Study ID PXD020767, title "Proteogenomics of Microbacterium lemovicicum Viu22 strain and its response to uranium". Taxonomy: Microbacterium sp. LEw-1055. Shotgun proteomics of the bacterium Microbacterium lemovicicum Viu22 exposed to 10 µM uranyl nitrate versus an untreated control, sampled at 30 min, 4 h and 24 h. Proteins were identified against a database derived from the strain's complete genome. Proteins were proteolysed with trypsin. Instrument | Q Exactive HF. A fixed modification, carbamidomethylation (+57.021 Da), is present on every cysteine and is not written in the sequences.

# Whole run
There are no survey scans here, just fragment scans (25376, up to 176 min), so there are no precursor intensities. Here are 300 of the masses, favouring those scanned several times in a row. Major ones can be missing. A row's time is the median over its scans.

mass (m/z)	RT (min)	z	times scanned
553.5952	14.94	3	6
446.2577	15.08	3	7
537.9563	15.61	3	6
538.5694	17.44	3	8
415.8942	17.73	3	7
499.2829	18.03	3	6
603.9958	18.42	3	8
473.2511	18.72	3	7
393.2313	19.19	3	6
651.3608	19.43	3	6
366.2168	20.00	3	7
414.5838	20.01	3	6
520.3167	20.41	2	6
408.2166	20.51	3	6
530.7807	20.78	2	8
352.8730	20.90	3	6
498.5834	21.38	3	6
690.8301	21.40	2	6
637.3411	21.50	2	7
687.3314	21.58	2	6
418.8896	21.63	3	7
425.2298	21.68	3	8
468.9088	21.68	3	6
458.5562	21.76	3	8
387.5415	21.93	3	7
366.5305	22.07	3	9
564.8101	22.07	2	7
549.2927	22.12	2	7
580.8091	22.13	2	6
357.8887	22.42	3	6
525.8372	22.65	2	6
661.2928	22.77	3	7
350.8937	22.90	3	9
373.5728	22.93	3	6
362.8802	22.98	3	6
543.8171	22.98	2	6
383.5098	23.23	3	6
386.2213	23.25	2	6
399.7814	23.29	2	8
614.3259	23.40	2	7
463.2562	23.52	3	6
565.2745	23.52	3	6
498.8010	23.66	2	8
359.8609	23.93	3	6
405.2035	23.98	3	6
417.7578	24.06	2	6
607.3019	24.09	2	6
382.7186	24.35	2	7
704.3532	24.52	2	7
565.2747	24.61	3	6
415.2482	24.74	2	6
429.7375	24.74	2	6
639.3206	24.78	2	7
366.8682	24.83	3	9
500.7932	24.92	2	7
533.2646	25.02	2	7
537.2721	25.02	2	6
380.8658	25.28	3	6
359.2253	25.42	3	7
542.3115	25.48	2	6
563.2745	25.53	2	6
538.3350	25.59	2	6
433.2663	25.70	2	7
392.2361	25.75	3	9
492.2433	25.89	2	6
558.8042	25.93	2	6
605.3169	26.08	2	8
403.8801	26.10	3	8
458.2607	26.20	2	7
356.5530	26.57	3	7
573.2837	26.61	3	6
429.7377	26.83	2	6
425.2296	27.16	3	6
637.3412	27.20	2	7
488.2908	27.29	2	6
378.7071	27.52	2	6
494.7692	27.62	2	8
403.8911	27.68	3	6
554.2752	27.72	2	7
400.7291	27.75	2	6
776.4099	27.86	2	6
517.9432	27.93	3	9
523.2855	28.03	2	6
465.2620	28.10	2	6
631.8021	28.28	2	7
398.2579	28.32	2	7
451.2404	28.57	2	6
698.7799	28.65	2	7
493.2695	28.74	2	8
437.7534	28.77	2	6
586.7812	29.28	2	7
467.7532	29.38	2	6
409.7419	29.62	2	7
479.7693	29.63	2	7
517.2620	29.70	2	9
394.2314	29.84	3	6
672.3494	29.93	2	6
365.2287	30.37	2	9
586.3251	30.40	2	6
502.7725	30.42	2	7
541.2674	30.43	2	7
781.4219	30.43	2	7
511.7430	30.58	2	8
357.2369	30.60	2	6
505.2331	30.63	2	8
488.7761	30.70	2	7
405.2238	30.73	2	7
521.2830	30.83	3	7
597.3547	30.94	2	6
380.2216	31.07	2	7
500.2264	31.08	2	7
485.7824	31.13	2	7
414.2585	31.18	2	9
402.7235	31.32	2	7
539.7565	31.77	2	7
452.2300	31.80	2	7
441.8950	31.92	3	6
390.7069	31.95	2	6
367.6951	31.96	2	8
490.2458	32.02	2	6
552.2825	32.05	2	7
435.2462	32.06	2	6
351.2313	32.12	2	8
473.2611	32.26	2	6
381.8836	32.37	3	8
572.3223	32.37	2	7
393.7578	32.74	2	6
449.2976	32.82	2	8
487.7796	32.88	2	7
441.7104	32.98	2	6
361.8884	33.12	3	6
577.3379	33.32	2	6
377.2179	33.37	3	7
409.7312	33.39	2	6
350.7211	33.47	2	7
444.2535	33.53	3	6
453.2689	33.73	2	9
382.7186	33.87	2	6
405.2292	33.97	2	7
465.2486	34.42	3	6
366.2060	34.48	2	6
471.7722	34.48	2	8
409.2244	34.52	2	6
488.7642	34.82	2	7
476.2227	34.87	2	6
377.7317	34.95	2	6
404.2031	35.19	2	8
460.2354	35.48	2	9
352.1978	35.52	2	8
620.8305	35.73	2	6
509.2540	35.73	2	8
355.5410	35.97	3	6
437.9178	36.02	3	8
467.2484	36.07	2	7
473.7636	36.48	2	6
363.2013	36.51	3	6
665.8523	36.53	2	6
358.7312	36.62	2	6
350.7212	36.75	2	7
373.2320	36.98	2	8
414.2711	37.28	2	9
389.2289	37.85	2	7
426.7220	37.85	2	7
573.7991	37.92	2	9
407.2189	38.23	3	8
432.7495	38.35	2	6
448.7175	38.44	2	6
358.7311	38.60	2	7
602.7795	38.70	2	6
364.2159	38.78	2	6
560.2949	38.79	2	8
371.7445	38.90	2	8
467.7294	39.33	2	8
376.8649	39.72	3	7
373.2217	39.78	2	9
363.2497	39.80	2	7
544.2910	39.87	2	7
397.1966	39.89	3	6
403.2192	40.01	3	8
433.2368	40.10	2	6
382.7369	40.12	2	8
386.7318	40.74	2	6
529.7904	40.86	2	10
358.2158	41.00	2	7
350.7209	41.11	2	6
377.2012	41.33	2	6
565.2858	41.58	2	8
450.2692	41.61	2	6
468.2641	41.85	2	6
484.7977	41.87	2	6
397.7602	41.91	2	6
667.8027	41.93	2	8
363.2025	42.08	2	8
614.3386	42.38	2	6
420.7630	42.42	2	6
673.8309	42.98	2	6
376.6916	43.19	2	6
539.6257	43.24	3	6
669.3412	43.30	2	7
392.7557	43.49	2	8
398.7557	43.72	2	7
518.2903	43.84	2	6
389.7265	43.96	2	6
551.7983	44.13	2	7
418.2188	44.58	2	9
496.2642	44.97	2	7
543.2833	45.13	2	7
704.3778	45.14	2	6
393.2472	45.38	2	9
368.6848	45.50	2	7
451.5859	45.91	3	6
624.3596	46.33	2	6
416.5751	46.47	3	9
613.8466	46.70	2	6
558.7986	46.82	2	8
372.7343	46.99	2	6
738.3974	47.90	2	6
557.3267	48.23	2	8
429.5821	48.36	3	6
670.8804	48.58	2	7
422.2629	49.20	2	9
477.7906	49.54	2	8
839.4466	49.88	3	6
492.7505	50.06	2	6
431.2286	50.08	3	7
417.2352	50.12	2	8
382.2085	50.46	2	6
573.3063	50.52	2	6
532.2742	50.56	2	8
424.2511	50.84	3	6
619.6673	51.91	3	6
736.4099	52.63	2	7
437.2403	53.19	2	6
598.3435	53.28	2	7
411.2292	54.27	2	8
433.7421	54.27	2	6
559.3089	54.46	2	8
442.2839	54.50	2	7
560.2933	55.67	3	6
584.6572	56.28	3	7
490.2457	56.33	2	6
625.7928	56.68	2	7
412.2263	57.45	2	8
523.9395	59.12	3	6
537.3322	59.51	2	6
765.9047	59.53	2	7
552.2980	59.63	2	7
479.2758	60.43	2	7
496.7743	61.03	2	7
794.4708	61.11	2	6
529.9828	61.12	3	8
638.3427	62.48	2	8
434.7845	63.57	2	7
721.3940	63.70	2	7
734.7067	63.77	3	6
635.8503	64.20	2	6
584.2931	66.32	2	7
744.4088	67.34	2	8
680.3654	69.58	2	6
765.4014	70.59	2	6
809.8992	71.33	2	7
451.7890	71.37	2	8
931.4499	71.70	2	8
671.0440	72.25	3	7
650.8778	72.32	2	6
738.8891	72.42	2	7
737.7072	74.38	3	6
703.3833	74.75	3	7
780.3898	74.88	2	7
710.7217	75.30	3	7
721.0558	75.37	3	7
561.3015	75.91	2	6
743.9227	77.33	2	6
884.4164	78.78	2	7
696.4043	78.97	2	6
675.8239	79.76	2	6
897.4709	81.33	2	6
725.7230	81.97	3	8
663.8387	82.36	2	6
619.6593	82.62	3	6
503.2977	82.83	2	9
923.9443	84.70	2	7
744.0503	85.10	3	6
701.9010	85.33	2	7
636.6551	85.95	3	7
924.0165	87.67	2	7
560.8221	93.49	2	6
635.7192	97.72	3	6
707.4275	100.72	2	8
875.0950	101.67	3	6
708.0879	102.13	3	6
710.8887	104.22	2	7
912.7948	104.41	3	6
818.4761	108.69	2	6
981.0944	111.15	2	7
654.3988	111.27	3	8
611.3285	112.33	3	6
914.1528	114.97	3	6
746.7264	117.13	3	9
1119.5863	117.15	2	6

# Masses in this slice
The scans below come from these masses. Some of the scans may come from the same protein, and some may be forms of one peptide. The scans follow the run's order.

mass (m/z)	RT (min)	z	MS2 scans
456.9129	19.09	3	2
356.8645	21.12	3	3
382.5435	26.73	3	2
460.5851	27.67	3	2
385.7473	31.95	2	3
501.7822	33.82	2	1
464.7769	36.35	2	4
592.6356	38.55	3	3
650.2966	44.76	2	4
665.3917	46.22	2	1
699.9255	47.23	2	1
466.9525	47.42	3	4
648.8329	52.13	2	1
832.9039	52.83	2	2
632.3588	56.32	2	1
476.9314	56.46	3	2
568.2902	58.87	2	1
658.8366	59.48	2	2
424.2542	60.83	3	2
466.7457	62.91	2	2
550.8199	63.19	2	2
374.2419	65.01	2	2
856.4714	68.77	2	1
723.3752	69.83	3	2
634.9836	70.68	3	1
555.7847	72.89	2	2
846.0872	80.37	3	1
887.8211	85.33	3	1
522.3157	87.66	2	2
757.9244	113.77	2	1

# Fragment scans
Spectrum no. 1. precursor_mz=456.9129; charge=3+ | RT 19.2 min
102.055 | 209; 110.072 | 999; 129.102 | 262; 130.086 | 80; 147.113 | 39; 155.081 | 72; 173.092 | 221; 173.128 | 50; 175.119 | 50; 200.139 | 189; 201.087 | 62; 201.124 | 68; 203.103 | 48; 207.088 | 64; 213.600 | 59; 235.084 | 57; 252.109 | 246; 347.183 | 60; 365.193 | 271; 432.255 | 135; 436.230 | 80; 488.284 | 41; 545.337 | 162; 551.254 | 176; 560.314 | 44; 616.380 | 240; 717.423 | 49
Peaks accounted for:
ion	m/z
imm E	102.055
imm H	110.072
y1-H2O	129.102
y1-NH3	130.086
y1	147.113
internal TA-H2O	155.081
internal TA	173.092
internal TT	203.103
b2-NH3	235.084
b2	252.109
b3-H2O	347.183
b3	365.193
y3	432.255
b4	436.230
y4	545.337
b5	551.254
y5	616.380
y6	717.423
Peptide: HNIADTTALREK
Confidence: confident, 99%

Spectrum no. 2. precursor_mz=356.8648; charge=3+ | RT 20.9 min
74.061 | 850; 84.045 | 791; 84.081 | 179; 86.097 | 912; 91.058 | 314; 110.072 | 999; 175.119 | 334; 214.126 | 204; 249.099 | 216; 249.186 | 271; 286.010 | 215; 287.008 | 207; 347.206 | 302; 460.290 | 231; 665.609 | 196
Peaks accounted for:
ion	m/z
a1	74.061
imm E-H2O	84.045
imm L/I	86.097
imm H	110.072
y1	175.119
y3	347.206
y4	460.290
Peptide: TQLEHLTAR
Confidence: probable, 90%

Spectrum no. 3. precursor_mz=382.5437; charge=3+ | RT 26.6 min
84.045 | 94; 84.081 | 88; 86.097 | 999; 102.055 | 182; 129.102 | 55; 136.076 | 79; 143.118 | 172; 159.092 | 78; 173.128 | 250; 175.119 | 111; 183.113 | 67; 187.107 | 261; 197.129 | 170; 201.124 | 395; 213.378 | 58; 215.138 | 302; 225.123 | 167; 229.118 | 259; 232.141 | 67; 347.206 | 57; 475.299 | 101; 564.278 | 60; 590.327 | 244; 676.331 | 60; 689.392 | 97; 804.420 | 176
Peaks accounted for:
ion	m/z
imm E-H2O	84.045
imm K-NH3	84.081
imm L/I	86.097
imm E	102.055
y1-H2O	129.102
a2	201.124
b2	229.118
y4	475.299
y5	590.327
y6	689.392
y7	804.420
Peptide: VEIDVDTARK
Confidence: confident, 99%

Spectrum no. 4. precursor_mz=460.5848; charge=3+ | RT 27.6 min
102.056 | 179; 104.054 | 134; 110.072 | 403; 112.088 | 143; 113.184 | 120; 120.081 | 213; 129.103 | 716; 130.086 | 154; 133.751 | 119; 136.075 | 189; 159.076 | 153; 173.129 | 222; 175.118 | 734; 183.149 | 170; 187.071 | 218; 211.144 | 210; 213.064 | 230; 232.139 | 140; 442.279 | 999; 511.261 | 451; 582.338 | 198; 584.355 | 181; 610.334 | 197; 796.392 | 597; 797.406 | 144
Peaks accounted for:
ion	m/z
imm E	102.056
imm R-NH3	112.088
internal EG-CO	159.076
y1	175.118
internal PI-CO	183.149
internal EG	187.071
internal PI	211.144
y2	232.139
y4	442.279
b5	511.261
a6	582.338
y6	584.355
b6	610.334
b8	796.392
Peptide: RPAEGVADAAPIGR
Confidence: probable, 90%

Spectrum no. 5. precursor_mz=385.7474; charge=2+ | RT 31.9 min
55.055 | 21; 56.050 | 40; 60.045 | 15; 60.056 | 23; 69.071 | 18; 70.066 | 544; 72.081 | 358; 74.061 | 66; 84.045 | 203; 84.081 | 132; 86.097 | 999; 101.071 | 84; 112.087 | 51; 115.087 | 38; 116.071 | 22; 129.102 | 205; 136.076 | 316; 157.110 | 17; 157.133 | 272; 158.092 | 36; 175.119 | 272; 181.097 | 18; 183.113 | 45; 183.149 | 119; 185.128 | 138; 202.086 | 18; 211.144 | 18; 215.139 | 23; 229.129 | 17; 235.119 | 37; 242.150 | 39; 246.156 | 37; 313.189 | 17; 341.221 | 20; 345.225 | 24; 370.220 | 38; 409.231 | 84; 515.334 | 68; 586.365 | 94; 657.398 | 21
Peaks accounted for:
ion	m/z
imm V	72.081
imm L/I	86.097
imm R-NH3	112.087
y1-H2O	157.110
a2	157.133
y1-NH3	158.092
y1	175.119
b2	185.128
y2-NH3	229.129
internal AGL	242.150
y2	246.156
b4	313.189
internal AGLV	341.221
y3	345.225
y5	515.334
y6	586.365
y7	657.398
Peptide: IAAGLVAR
Confidence: likely, 75%
Other possibilities: LAAGLVAR (unlikely, 20%)

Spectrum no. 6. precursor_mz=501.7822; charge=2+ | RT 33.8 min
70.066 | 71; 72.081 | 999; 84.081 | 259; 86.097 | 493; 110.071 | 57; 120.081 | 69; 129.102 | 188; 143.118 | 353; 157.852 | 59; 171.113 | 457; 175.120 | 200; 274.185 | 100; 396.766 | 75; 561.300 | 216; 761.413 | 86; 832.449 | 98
Peaks accounted for:
ion	m/z
imm V	72.081
imm L/I	86.097
a2	143.118
b2	171.113
y1	175.120
y2	274.185
y5	561.300
y7	761.413
y8	832.449
Peptide: VAASLASEVR
Confidence: confident, 99%

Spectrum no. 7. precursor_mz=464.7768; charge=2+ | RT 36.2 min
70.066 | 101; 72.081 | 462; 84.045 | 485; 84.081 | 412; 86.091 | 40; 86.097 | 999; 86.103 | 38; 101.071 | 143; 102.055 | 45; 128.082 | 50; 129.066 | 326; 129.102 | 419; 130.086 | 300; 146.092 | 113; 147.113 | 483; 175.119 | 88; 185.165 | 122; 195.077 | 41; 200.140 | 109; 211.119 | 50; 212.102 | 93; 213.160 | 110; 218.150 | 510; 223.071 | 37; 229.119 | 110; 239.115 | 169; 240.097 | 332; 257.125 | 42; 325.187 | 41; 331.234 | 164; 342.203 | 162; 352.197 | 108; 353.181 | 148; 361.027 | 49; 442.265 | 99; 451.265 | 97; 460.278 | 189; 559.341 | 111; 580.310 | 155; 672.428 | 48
Peaks accounted for:
ion	m/z
imm V	72.081
imm E-H2O	84.045
imm K-NH3	84.081
imm L/I	86.097
a1	101.071
imm E	102.055
y1-H2O	129.102
y1-NH3	130.086
y1	147.113
internal LV-CO	185.165
y2-H2O	200.140
internal LV	213.160
y2	218.150
internal VE	229.119
b2-H2O	239.115
b2-NH3	240.097
b2	257.125
y3	331.234
internal LVE	342.203
b3-H2O	352.197
b3-NH3	353.181
y4-H2O	442.265
b4-H2O	451.265
y4	460.278
y5	559.341
b5-H2O	580.310
y6	672.428
Peptide: QQLVEIAK
Confidence: confident, 99%

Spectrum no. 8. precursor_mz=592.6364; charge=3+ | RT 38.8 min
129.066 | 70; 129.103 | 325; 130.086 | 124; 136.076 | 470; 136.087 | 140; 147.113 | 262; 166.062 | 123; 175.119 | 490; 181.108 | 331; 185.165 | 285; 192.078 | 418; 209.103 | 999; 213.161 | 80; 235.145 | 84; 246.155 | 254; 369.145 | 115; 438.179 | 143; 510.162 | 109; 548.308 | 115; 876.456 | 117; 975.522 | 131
Peaks accounted for: no assignments
Peptide: no peptide assigned

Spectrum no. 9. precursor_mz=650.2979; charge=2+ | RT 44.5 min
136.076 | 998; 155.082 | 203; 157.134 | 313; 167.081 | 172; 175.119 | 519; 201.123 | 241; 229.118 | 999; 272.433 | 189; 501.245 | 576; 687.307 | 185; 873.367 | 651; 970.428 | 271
Peaks accounted for:
ion	m/z
imm Y	136.076
internal PG	155.082
y1	175.119
a2	201.123
b2	229.118
y3	501.245
y5	687.307
y7	873.367
y8	970.428
Peptide: IDTPGEADYYR
Confidence: confident, 99%

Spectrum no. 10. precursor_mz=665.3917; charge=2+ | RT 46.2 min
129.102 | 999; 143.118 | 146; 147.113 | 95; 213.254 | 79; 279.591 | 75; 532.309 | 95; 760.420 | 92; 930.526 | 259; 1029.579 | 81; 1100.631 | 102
Peaks accounted for:
ion	m/z
y1-H2O	129.102
y1	147.113
y6	532.309
y8	760.420
y10	930.526
y12	1100.631
Peptide: KTAVGIDIGGTGIK
Confidence: probable, 90%

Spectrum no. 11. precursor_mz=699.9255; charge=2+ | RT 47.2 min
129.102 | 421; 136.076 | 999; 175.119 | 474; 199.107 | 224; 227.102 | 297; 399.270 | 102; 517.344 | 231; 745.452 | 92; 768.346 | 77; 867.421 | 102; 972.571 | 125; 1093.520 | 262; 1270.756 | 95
Peaks accounted for:
ion	m/z
y1	175.119
y3-NH3	399.270
y4	517.344
y6	745.452
y8	972.571
y12	1270.756
Peptide: KGAGLNLIDTIKR
Confidence: probable, 90%

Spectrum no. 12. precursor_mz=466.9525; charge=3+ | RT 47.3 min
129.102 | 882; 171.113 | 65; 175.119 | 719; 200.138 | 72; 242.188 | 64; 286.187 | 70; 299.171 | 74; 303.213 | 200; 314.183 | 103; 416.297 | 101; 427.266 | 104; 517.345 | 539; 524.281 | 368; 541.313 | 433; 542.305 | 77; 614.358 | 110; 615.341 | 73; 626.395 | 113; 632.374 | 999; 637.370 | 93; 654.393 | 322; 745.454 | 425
Same neutral mass as scan 11, at another charge and at about the same time. The peaks in common include that scan's y1, y4 and y6.
Peaks accounted for:
ion	m/z
internal GL	171.113
y1	175.119
y3-NH3²⁺	200.138
internal IK	242.188
y2-NH3	286.187
internal GAGL	299.171
y2	303.213
b4	314.183
y3	416.297
b5	427.266
y4	517.345
b6-NH3	524.281
b6	541.313
y5-H2O	614.358
y5-NH3	615.341
a7	626.395
y5	632.374
b7-NH3	637.370
b7	654.393
y6	745.454
Peptide: KGAGLNLIDTIKR
Confidence: confident, 99%

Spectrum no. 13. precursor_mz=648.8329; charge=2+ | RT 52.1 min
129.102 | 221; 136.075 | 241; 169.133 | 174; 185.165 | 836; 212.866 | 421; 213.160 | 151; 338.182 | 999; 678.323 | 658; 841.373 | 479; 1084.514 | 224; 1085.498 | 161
Peaks accounted for:
ion	m/z
imm Y	136.075
a2	185.165
b2	213.160
y2	338.182
y6	678.323
y7	841.373
y10	1084.514
Peptide: VLSGVYPAGDYR
Confidence: probable, 90%

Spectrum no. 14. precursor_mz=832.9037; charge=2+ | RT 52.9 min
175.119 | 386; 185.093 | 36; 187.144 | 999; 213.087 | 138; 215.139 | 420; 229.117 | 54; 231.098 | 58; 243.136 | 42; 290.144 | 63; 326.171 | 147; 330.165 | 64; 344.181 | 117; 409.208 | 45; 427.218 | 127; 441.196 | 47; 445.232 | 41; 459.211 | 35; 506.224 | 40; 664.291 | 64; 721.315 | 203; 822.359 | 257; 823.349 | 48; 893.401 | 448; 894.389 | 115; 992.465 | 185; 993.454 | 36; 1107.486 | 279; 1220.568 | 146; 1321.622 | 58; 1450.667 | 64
Peaks accounted for:
ion	m/z
y1	175.119
a2	187.144
internal ET-H2O	213.087
b2	215.139
internal LD	229.117
internal ET	231.098
internal IE	243.136
y2	290.144
b3-H2O	326.171
internal TLD	330.165
b3	344.181
b4-H2O	427.218
b4	445.232
internal ETLD	459.211
y4	506.224
y6	664.291
y7	721.315
y8	822.359
y9	893.401
y10	992.465
y11	1107.486
y12	1220.568
y13	1321.622
y14	1450.667
Peptide: TIETLDVATGGTSEDR
Confidence: confident, 99%

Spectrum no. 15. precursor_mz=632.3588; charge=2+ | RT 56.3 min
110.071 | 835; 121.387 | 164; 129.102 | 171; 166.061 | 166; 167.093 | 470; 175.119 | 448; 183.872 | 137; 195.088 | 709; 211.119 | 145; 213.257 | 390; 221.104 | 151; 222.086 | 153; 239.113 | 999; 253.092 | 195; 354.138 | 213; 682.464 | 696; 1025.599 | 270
Peaks accounted for:
ion	m/z
imm H	110.071
y1	175.119
a2	211.119
b2-H2O	221.104
b2	239.113
internal HD	253.092
b3	354.138
y6	682.464
y9	1025.599
Peptide: THDLDAPILIR
Confidence: probable, 90%

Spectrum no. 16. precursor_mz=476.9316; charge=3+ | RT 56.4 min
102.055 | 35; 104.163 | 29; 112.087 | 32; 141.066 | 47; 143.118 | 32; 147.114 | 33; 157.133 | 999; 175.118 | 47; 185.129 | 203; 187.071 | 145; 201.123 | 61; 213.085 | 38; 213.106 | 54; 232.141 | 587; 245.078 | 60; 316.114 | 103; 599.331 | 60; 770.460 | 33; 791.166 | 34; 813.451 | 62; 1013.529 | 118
Peaks accounted for:
ion	m/z
imm E	102.055
imm R-NH3	112.087
a2	157.133
y1	175.118
b2	185.129
internal AD	187.071
internal VT	201.123
y2	232.141
internal DE	245.078
internal ADE	316.114
b11²⁺	599.331
b8	813.451
Peptide: AIADEVTIIRDGR
Confidence: probable, 90%

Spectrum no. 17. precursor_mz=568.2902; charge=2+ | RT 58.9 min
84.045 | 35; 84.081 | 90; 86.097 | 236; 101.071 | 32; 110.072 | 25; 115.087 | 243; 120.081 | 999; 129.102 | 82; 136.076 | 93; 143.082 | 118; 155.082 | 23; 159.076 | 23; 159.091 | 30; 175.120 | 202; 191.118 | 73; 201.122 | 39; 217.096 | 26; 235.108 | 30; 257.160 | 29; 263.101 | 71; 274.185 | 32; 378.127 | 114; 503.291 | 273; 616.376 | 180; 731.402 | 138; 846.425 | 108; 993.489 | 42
Peaks accounted for:
ion	m/z
imm L/I	86.097
a2	115.087
imm F	120.081
b2	143.082
y1	175.120
internal TV	201.122
internal FD-CO	235.108
y2-NH3	257.160
internal FD	263.101
y2	274.185
internal FDD	378.127
y5	503.291
y6	616.376
y7	731.402
y8	846.425
y9	993.489
Peptide: AAFDDLGATVR
Confidence: confident, 99%

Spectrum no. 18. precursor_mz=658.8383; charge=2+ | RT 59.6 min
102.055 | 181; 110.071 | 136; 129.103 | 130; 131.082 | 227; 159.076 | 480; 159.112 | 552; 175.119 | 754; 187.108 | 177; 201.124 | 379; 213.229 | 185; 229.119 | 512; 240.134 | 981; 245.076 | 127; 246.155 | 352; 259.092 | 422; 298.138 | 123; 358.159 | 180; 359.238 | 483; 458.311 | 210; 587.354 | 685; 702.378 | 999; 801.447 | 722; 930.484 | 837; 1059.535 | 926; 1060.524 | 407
Peaks accounted for:
ion	m/z
imm E	102.055
a2	131.082
b2	159.076
internal SV-CO	159.112
y1	175.119
internal SV	187.108
internal VE-CO	201.124
internal VE	229.119
b3-H2O	240.134
internal DE	245.076
y2	246.155
internal EE	259.092
internal VEE	358.159
y3	359.238
y4	458.311
y5	587.354
y6	702.378
y7	801.447
y8	930.484
y9	1059.535
Peptide: ASVEEVDEVIAR
Confidence: confident, 99%

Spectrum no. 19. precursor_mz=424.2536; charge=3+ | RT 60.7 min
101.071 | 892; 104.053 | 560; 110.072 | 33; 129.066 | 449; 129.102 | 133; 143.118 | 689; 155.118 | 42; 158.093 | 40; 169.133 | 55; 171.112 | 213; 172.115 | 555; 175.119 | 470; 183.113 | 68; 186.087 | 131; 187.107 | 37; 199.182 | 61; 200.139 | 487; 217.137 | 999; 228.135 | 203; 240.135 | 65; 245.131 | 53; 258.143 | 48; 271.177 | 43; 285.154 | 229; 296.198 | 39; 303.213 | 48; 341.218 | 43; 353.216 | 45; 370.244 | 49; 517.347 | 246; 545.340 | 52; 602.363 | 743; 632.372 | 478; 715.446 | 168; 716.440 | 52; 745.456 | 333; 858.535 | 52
Relative to scan 12, the neutral mass is about 128.10 Da lighter. Recurring here: scan 12's y1, y2, y4, y5 and y6. Shifted by that mass: that scan's b4 to 186.087 (b3 here).
Peaks accounted for:
ion	m/z
a2	101.071
b2	129.066
internal GL-CO	143.118
a3	158.093
internal GL	171.112
y1	175.119
b3	186.087
y3-NH3²⁺	200.139
internal LN	228.135
internal GLN	285.154
y2	303.213
internal LNL	341.218
y4	517.347
y5	632.372
y6	745.456
y7	858.535
Peptide: GAGLNLIDTIKR
Confidence: confident, 99%

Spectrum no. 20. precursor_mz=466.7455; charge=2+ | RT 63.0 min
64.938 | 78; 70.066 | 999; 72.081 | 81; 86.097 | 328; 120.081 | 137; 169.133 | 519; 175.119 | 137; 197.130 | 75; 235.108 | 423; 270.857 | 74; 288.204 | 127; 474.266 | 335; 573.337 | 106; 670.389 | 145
Peaks accounted for:
ion	m/z
imm P	70.066
imm V	72.081
imm L/I	86.097
imm F	120.081
internal PV-CO	169.133
y1	175.119
internal PV	197.130
a2	235.108
y2	288.204
y4	474.266
y5	573.337
y6	670.389
Peptide: DFPVGELR
Confidence: confident, 99%

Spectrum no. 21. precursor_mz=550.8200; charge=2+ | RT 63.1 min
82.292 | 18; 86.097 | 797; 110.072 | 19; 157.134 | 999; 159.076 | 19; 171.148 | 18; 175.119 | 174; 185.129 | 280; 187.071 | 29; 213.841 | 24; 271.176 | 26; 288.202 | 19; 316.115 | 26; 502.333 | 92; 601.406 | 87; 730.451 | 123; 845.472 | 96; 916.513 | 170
Peaks accounted for:
ion	m/z
imm L/I	86.097
a2	157.134
internal AD-CO	159.076
y1	175.119
b2	185.129
internal AD	187.071
y2-NH3	271.176
y2	288.202
internal ADE	316.115
y4	502.333
y5	601.406
y6	730.451
y7	845.472
y8	916.513
Peptide: AIADEVTIIR
Confidence: confident, 99%

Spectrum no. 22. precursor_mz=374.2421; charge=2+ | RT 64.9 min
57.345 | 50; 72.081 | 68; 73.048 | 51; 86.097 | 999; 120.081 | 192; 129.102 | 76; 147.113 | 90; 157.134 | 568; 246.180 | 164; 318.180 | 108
Peaks accounted for:
ion	m/z
imm V	72.081
imm L/I	86.097
imm F	120.081
y1-H2O	129.102
y1	147.113
a2	157.134
y2	246.180
internal IFG	318.180
Peptide: AIFGLVK
Confidence: probable, 85%

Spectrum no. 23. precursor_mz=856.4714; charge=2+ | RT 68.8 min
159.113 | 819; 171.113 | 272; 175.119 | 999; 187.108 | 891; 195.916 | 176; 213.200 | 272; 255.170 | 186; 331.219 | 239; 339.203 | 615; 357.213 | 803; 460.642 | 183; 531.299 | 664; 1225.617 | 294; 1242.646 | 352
Peaks accounted for:
ion	m/z
a2	159.113
internal IG	171.113
y1	175.119
b2	187.108
y2	331.219
b4-H2O	339.203
b4	357.213
y4	531.299
y11-NH3	1225.617
y11	1242.646
Peptide: SVIGLPEGTVLDAERR
Confidence: probable, 90%

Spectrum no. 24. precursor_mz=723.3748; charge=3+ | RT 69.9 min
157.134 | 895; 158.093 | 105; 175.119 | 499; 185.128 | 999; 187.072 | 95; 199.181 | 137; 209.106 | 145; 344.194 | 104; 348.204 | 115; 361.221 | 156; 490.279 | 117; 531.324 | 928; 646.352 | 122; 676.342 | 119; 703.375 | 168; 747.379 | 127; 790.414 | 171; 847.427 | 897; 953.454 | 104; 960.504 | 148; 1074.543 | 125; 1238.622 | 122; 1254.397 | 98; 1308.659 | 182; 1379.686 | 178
Peaks accounted for:
ion	m/z
a2	157.134
y1-NH3	158.093
y1	175.119
b2	185.128
internal GE	187.072
y3-NH3	344.194
internal PLH	348.204
y3	361.221
internal PLHAA	490.279
y5	531.324
y6	646.352
y7	703.375
y8	790.414
y9	847.427
y10	960.504
y11	1074.543
y13	1308.659
y14	1379.686
Peptide: LAAGEPLHAAYNLGSGDGLSVR
Confidence: confident, 99%

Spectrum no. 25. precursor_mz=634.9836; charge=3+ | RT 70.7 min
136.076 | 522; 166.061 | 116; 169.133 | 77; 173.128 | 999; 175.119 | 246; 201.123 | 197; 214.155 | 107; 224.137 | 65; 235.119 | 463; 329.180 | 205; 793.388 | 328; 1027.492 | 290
Peaks accounted for:
ion	m/z
imm Y	136.076
a2	173.128
y1	175.119
b2	201.123
internal PH	235.119
b3	329.180
y7	793.388
y9	1027.492
Peptide: SIQLYGVDPHTMSEAVR
Confidence: probable, 90%

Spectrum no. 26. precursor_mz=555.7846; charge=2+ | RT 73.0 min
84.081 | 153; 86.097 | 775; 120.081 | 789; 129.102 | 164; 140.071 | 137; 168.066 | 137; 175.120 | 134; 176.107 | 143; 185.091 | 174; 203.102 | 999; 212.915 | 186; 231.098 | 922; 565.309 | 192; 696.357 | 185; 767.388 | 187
Peaks accounted for:
ion	m/z
imm L/I	86.097
imm F	120.081
y1	175.120
a2	203.102
b2	231.098
y5	565.309
y6	696.357
y7	767.388
Peptide: TELAMSVFGR
Confidence: confident, 99%

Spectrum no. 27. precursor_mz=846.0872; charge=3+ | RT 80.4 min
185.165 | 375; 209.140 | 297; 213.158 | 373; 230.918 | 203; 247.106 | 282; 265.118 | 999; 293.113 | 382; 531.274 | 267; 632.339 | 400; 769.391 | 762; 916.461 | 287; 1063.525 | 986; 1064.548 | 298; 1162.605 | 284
Peaks accounted for:
ion	m/z
a2	265.118
b2	293.113
internal VFFH	531.274
y5	632.339
y6	769.391
y7	916.461
y8	1063.525
y9	1162.605
Peptide: EYFLQHVNQNTVFFHSLQER
Confidence: probable, 90%

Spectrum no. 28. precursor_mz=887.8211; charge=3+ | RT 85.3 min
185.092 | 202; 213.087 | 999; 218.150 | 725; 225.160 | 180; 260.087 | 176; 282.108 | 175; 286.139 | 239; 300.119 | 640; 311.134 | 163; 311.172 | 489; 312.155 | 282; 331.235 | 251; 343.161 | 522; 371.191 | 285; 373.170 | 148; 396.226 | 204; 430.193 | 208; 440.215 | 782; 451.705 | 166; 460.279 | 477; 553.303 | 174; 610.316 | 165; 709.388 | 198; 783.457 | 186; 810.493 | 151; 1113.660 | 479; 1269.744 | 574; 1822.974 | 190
Against scan 7, this peptide measures about 1732.90 Da heavier. The peaks in common include that scan's y2, y3 and y4.
Peaks accounted for:
ion	m/z
y2	218.150
internal GDS	260.087
internal DSP-H2O	282.108
internal LGD	286.139
internal DSP	300.119
internal PVN	311.172
internal PDV	312.155
y3	331.235
internal VNE	343.161
internal LGDS	373.170
internal PVNE	440.215
y4	460.279
internal PVNEI	553.303
internal PVNEIG	610.316
y7-NH3	783.457
y10	1113.660
y12	1269.744
Peptide: VGLGDSPDVPVNEIGVGKQQLVEIAK
Confidence: possible, 60%

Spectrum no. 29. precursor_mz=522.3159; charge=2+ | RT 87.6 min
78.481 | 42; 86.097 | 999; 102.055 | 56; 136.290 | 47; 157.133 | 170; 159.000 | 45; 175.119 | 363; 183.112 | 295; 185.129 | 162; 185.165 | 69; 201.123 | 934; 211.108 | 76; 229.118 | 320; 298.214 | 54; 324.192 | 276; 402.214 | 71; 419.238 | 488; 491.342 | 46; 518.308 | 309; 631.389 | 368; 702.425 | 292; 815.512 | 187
Peaks accounted for:
ion	m/z
imm L/I	86.097
a1	102.055
internal LA-CO	157.133
y1	175.119
internal LA	185.129
a2	201.123
b2-H2O	211.108
b2	229.118
internal LAL	298.214
b3-H2O	324.192
y3-NH3	402.214
y3	419.238
y4	518.308
y5	631.389
y6	702.425
y7	815.512
Peptide: EVLALVPFR
Confidence: confident, 99%

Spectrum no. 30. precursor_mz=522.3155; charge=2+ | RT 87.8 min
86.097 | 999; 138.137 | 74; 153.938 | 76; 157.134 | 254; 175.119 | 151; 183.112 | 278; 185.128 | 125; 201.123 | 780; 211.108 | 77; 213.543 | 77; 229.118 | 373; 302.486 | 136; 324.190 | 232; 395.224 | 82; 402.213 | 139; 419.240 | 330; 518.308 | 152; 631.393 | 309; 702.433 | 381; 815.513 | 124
The same precursor as scan 29 and at about the same time. The peaks in common include scan 29's b2, y1, y3, y4, y5, y6 and y7.
Peaks accounted for:
ion	m/z
imm L/I	86.097
internal LA-CO	157.134
y1	175.119
internal LA	185.128
a2	201.123
b2-H2O	211.108
b2	229.118
b3-H2O	324.190
b4-H2O	395.224
y3-NH3	402.213
y3	419.240
y4	518.308
y5	631.393
y6	702.433
y7	815.513
Peptide: EVLALVPFR
Confidence: confident, 99%

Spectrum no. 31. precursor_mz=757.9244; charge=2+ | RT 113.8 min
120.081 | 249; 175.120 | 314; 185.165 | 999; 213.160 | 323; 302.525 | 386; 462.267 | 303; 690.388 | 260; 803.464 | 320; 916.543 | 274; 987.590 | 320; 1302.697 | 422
Peaks accounted for:
ion	m/z
y1	175.120
a2	185.165
b2	213.160
y4	462.267
y6	690.388
y7	803.464
y8	916.543
y9	987.590
y12	1302.697
Peptide: LVDAEALLLDSLSR
Confidence: confident, 99%

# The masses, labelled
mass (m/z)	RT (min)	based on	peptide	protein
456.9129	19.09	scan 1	HNIADTTALREK	-
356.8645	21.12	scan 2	TQLEHLTAR	-
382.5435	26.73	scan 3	VEIDVDTARK	-
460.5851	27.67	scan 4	RPAEGVADAAPIGR	-
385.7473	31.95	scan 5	IAAGLVAR (I or L uncertain)	a variant or close relative of acnA
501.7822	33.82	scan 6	VAASLASEVR	-
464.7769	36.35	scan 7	QQLVEIAK	Xylose ABC transporter ATP-binding protein (A0A4Y3QID6)
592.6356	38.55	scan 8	no label	-
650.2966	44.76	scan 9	IDTPGEADYYR	acnA
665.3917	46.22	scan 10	KTAVGIDIGGTGIK	-
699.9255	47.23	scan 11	KGAGLNLIDTIKR	Xylose ABC transporter ATP-binding protein (A0A4Y3QID6)
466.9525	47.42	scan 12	KGAGLNLIDTIKR	Xylose ABC transporter ATP-binding protein (A0A4Y3QID6)
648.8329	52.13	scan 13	VLSGVYPAGDYR	Xylose ABC transporter ATP-binding protein (A0A4Y3QID6)
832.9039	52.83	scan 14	TIETLDVATGGTSEDR	Xylose ABC transporter ATP-binding protein (A0A4Y3QID6)
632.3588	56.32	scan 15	THDLDAPILIR	phzE1
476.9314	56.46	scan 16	AIADEVTIIRDGR	Xylose ABC transporter ATP-binding protein (A0A4Y3QID6)
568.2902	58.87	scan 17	AAFDDLGATVR	-
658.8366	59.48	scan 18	ASVEEVDEVIAR	-
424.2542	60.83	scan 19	GAGLNLIDTIKR	Xylose ABC transporter ATP-binding protein (A0A4Y3QID6)
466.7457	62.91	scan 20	DFPVGELR	-
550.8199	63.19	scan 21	AIADEVTIIR	Xylose ABC transporter ATP-binding protein (A0A4Y3QID6)
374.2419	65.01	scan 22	AIFGLVK	-
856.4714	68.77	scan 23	SVIGLPEGTVLDAERR	-
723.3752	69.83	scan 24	LAAGEPLHAAYNLGSGDGLSVR	-
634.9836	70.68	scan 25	SIQLYGVDPHTMSEAVR	-
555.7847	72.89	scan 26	TELAMSVFGR	a variant or close relative of Xylose ABC transporter ATP-binding protein (A0A4Y3QID6)
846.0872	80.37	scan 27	EYFLQHVNQNTVFFHSLQER	-
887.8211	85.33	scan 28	VGLGDSPDVPVNEIGVGKQQLVEIAK (uncertain)	Xylose ABC transporter ATP-binding protein (A0A4Y3QID6), if the peptide is right
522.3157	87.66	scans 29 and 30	EVLALVPFR	a variant or close relative of phzE1
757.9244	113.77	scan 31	LVDAEALLLDSLSR	-

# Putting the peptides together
- Scans 5 and 9: 2 peptides of Aconitate hydratase (acnA, A0A147EU82, Microbacterium testaceum) or of its close relatives.
- Scans 7, 11, 12, 13, 14, 16, 19, 21 and 26: 8 peptides of Xylose ABC transporter ATP-binding protein (xylG_1, A0A4Y3QID6, Microbacterium testaceum) or of its close relatives. Scan 28 may belong here too.
- Scans 15, 29 and 30: 2 peptides of anthranilate synthase (phzE1, A0A4Y3QI58, Microbacterium testaceum) or of its close relatives.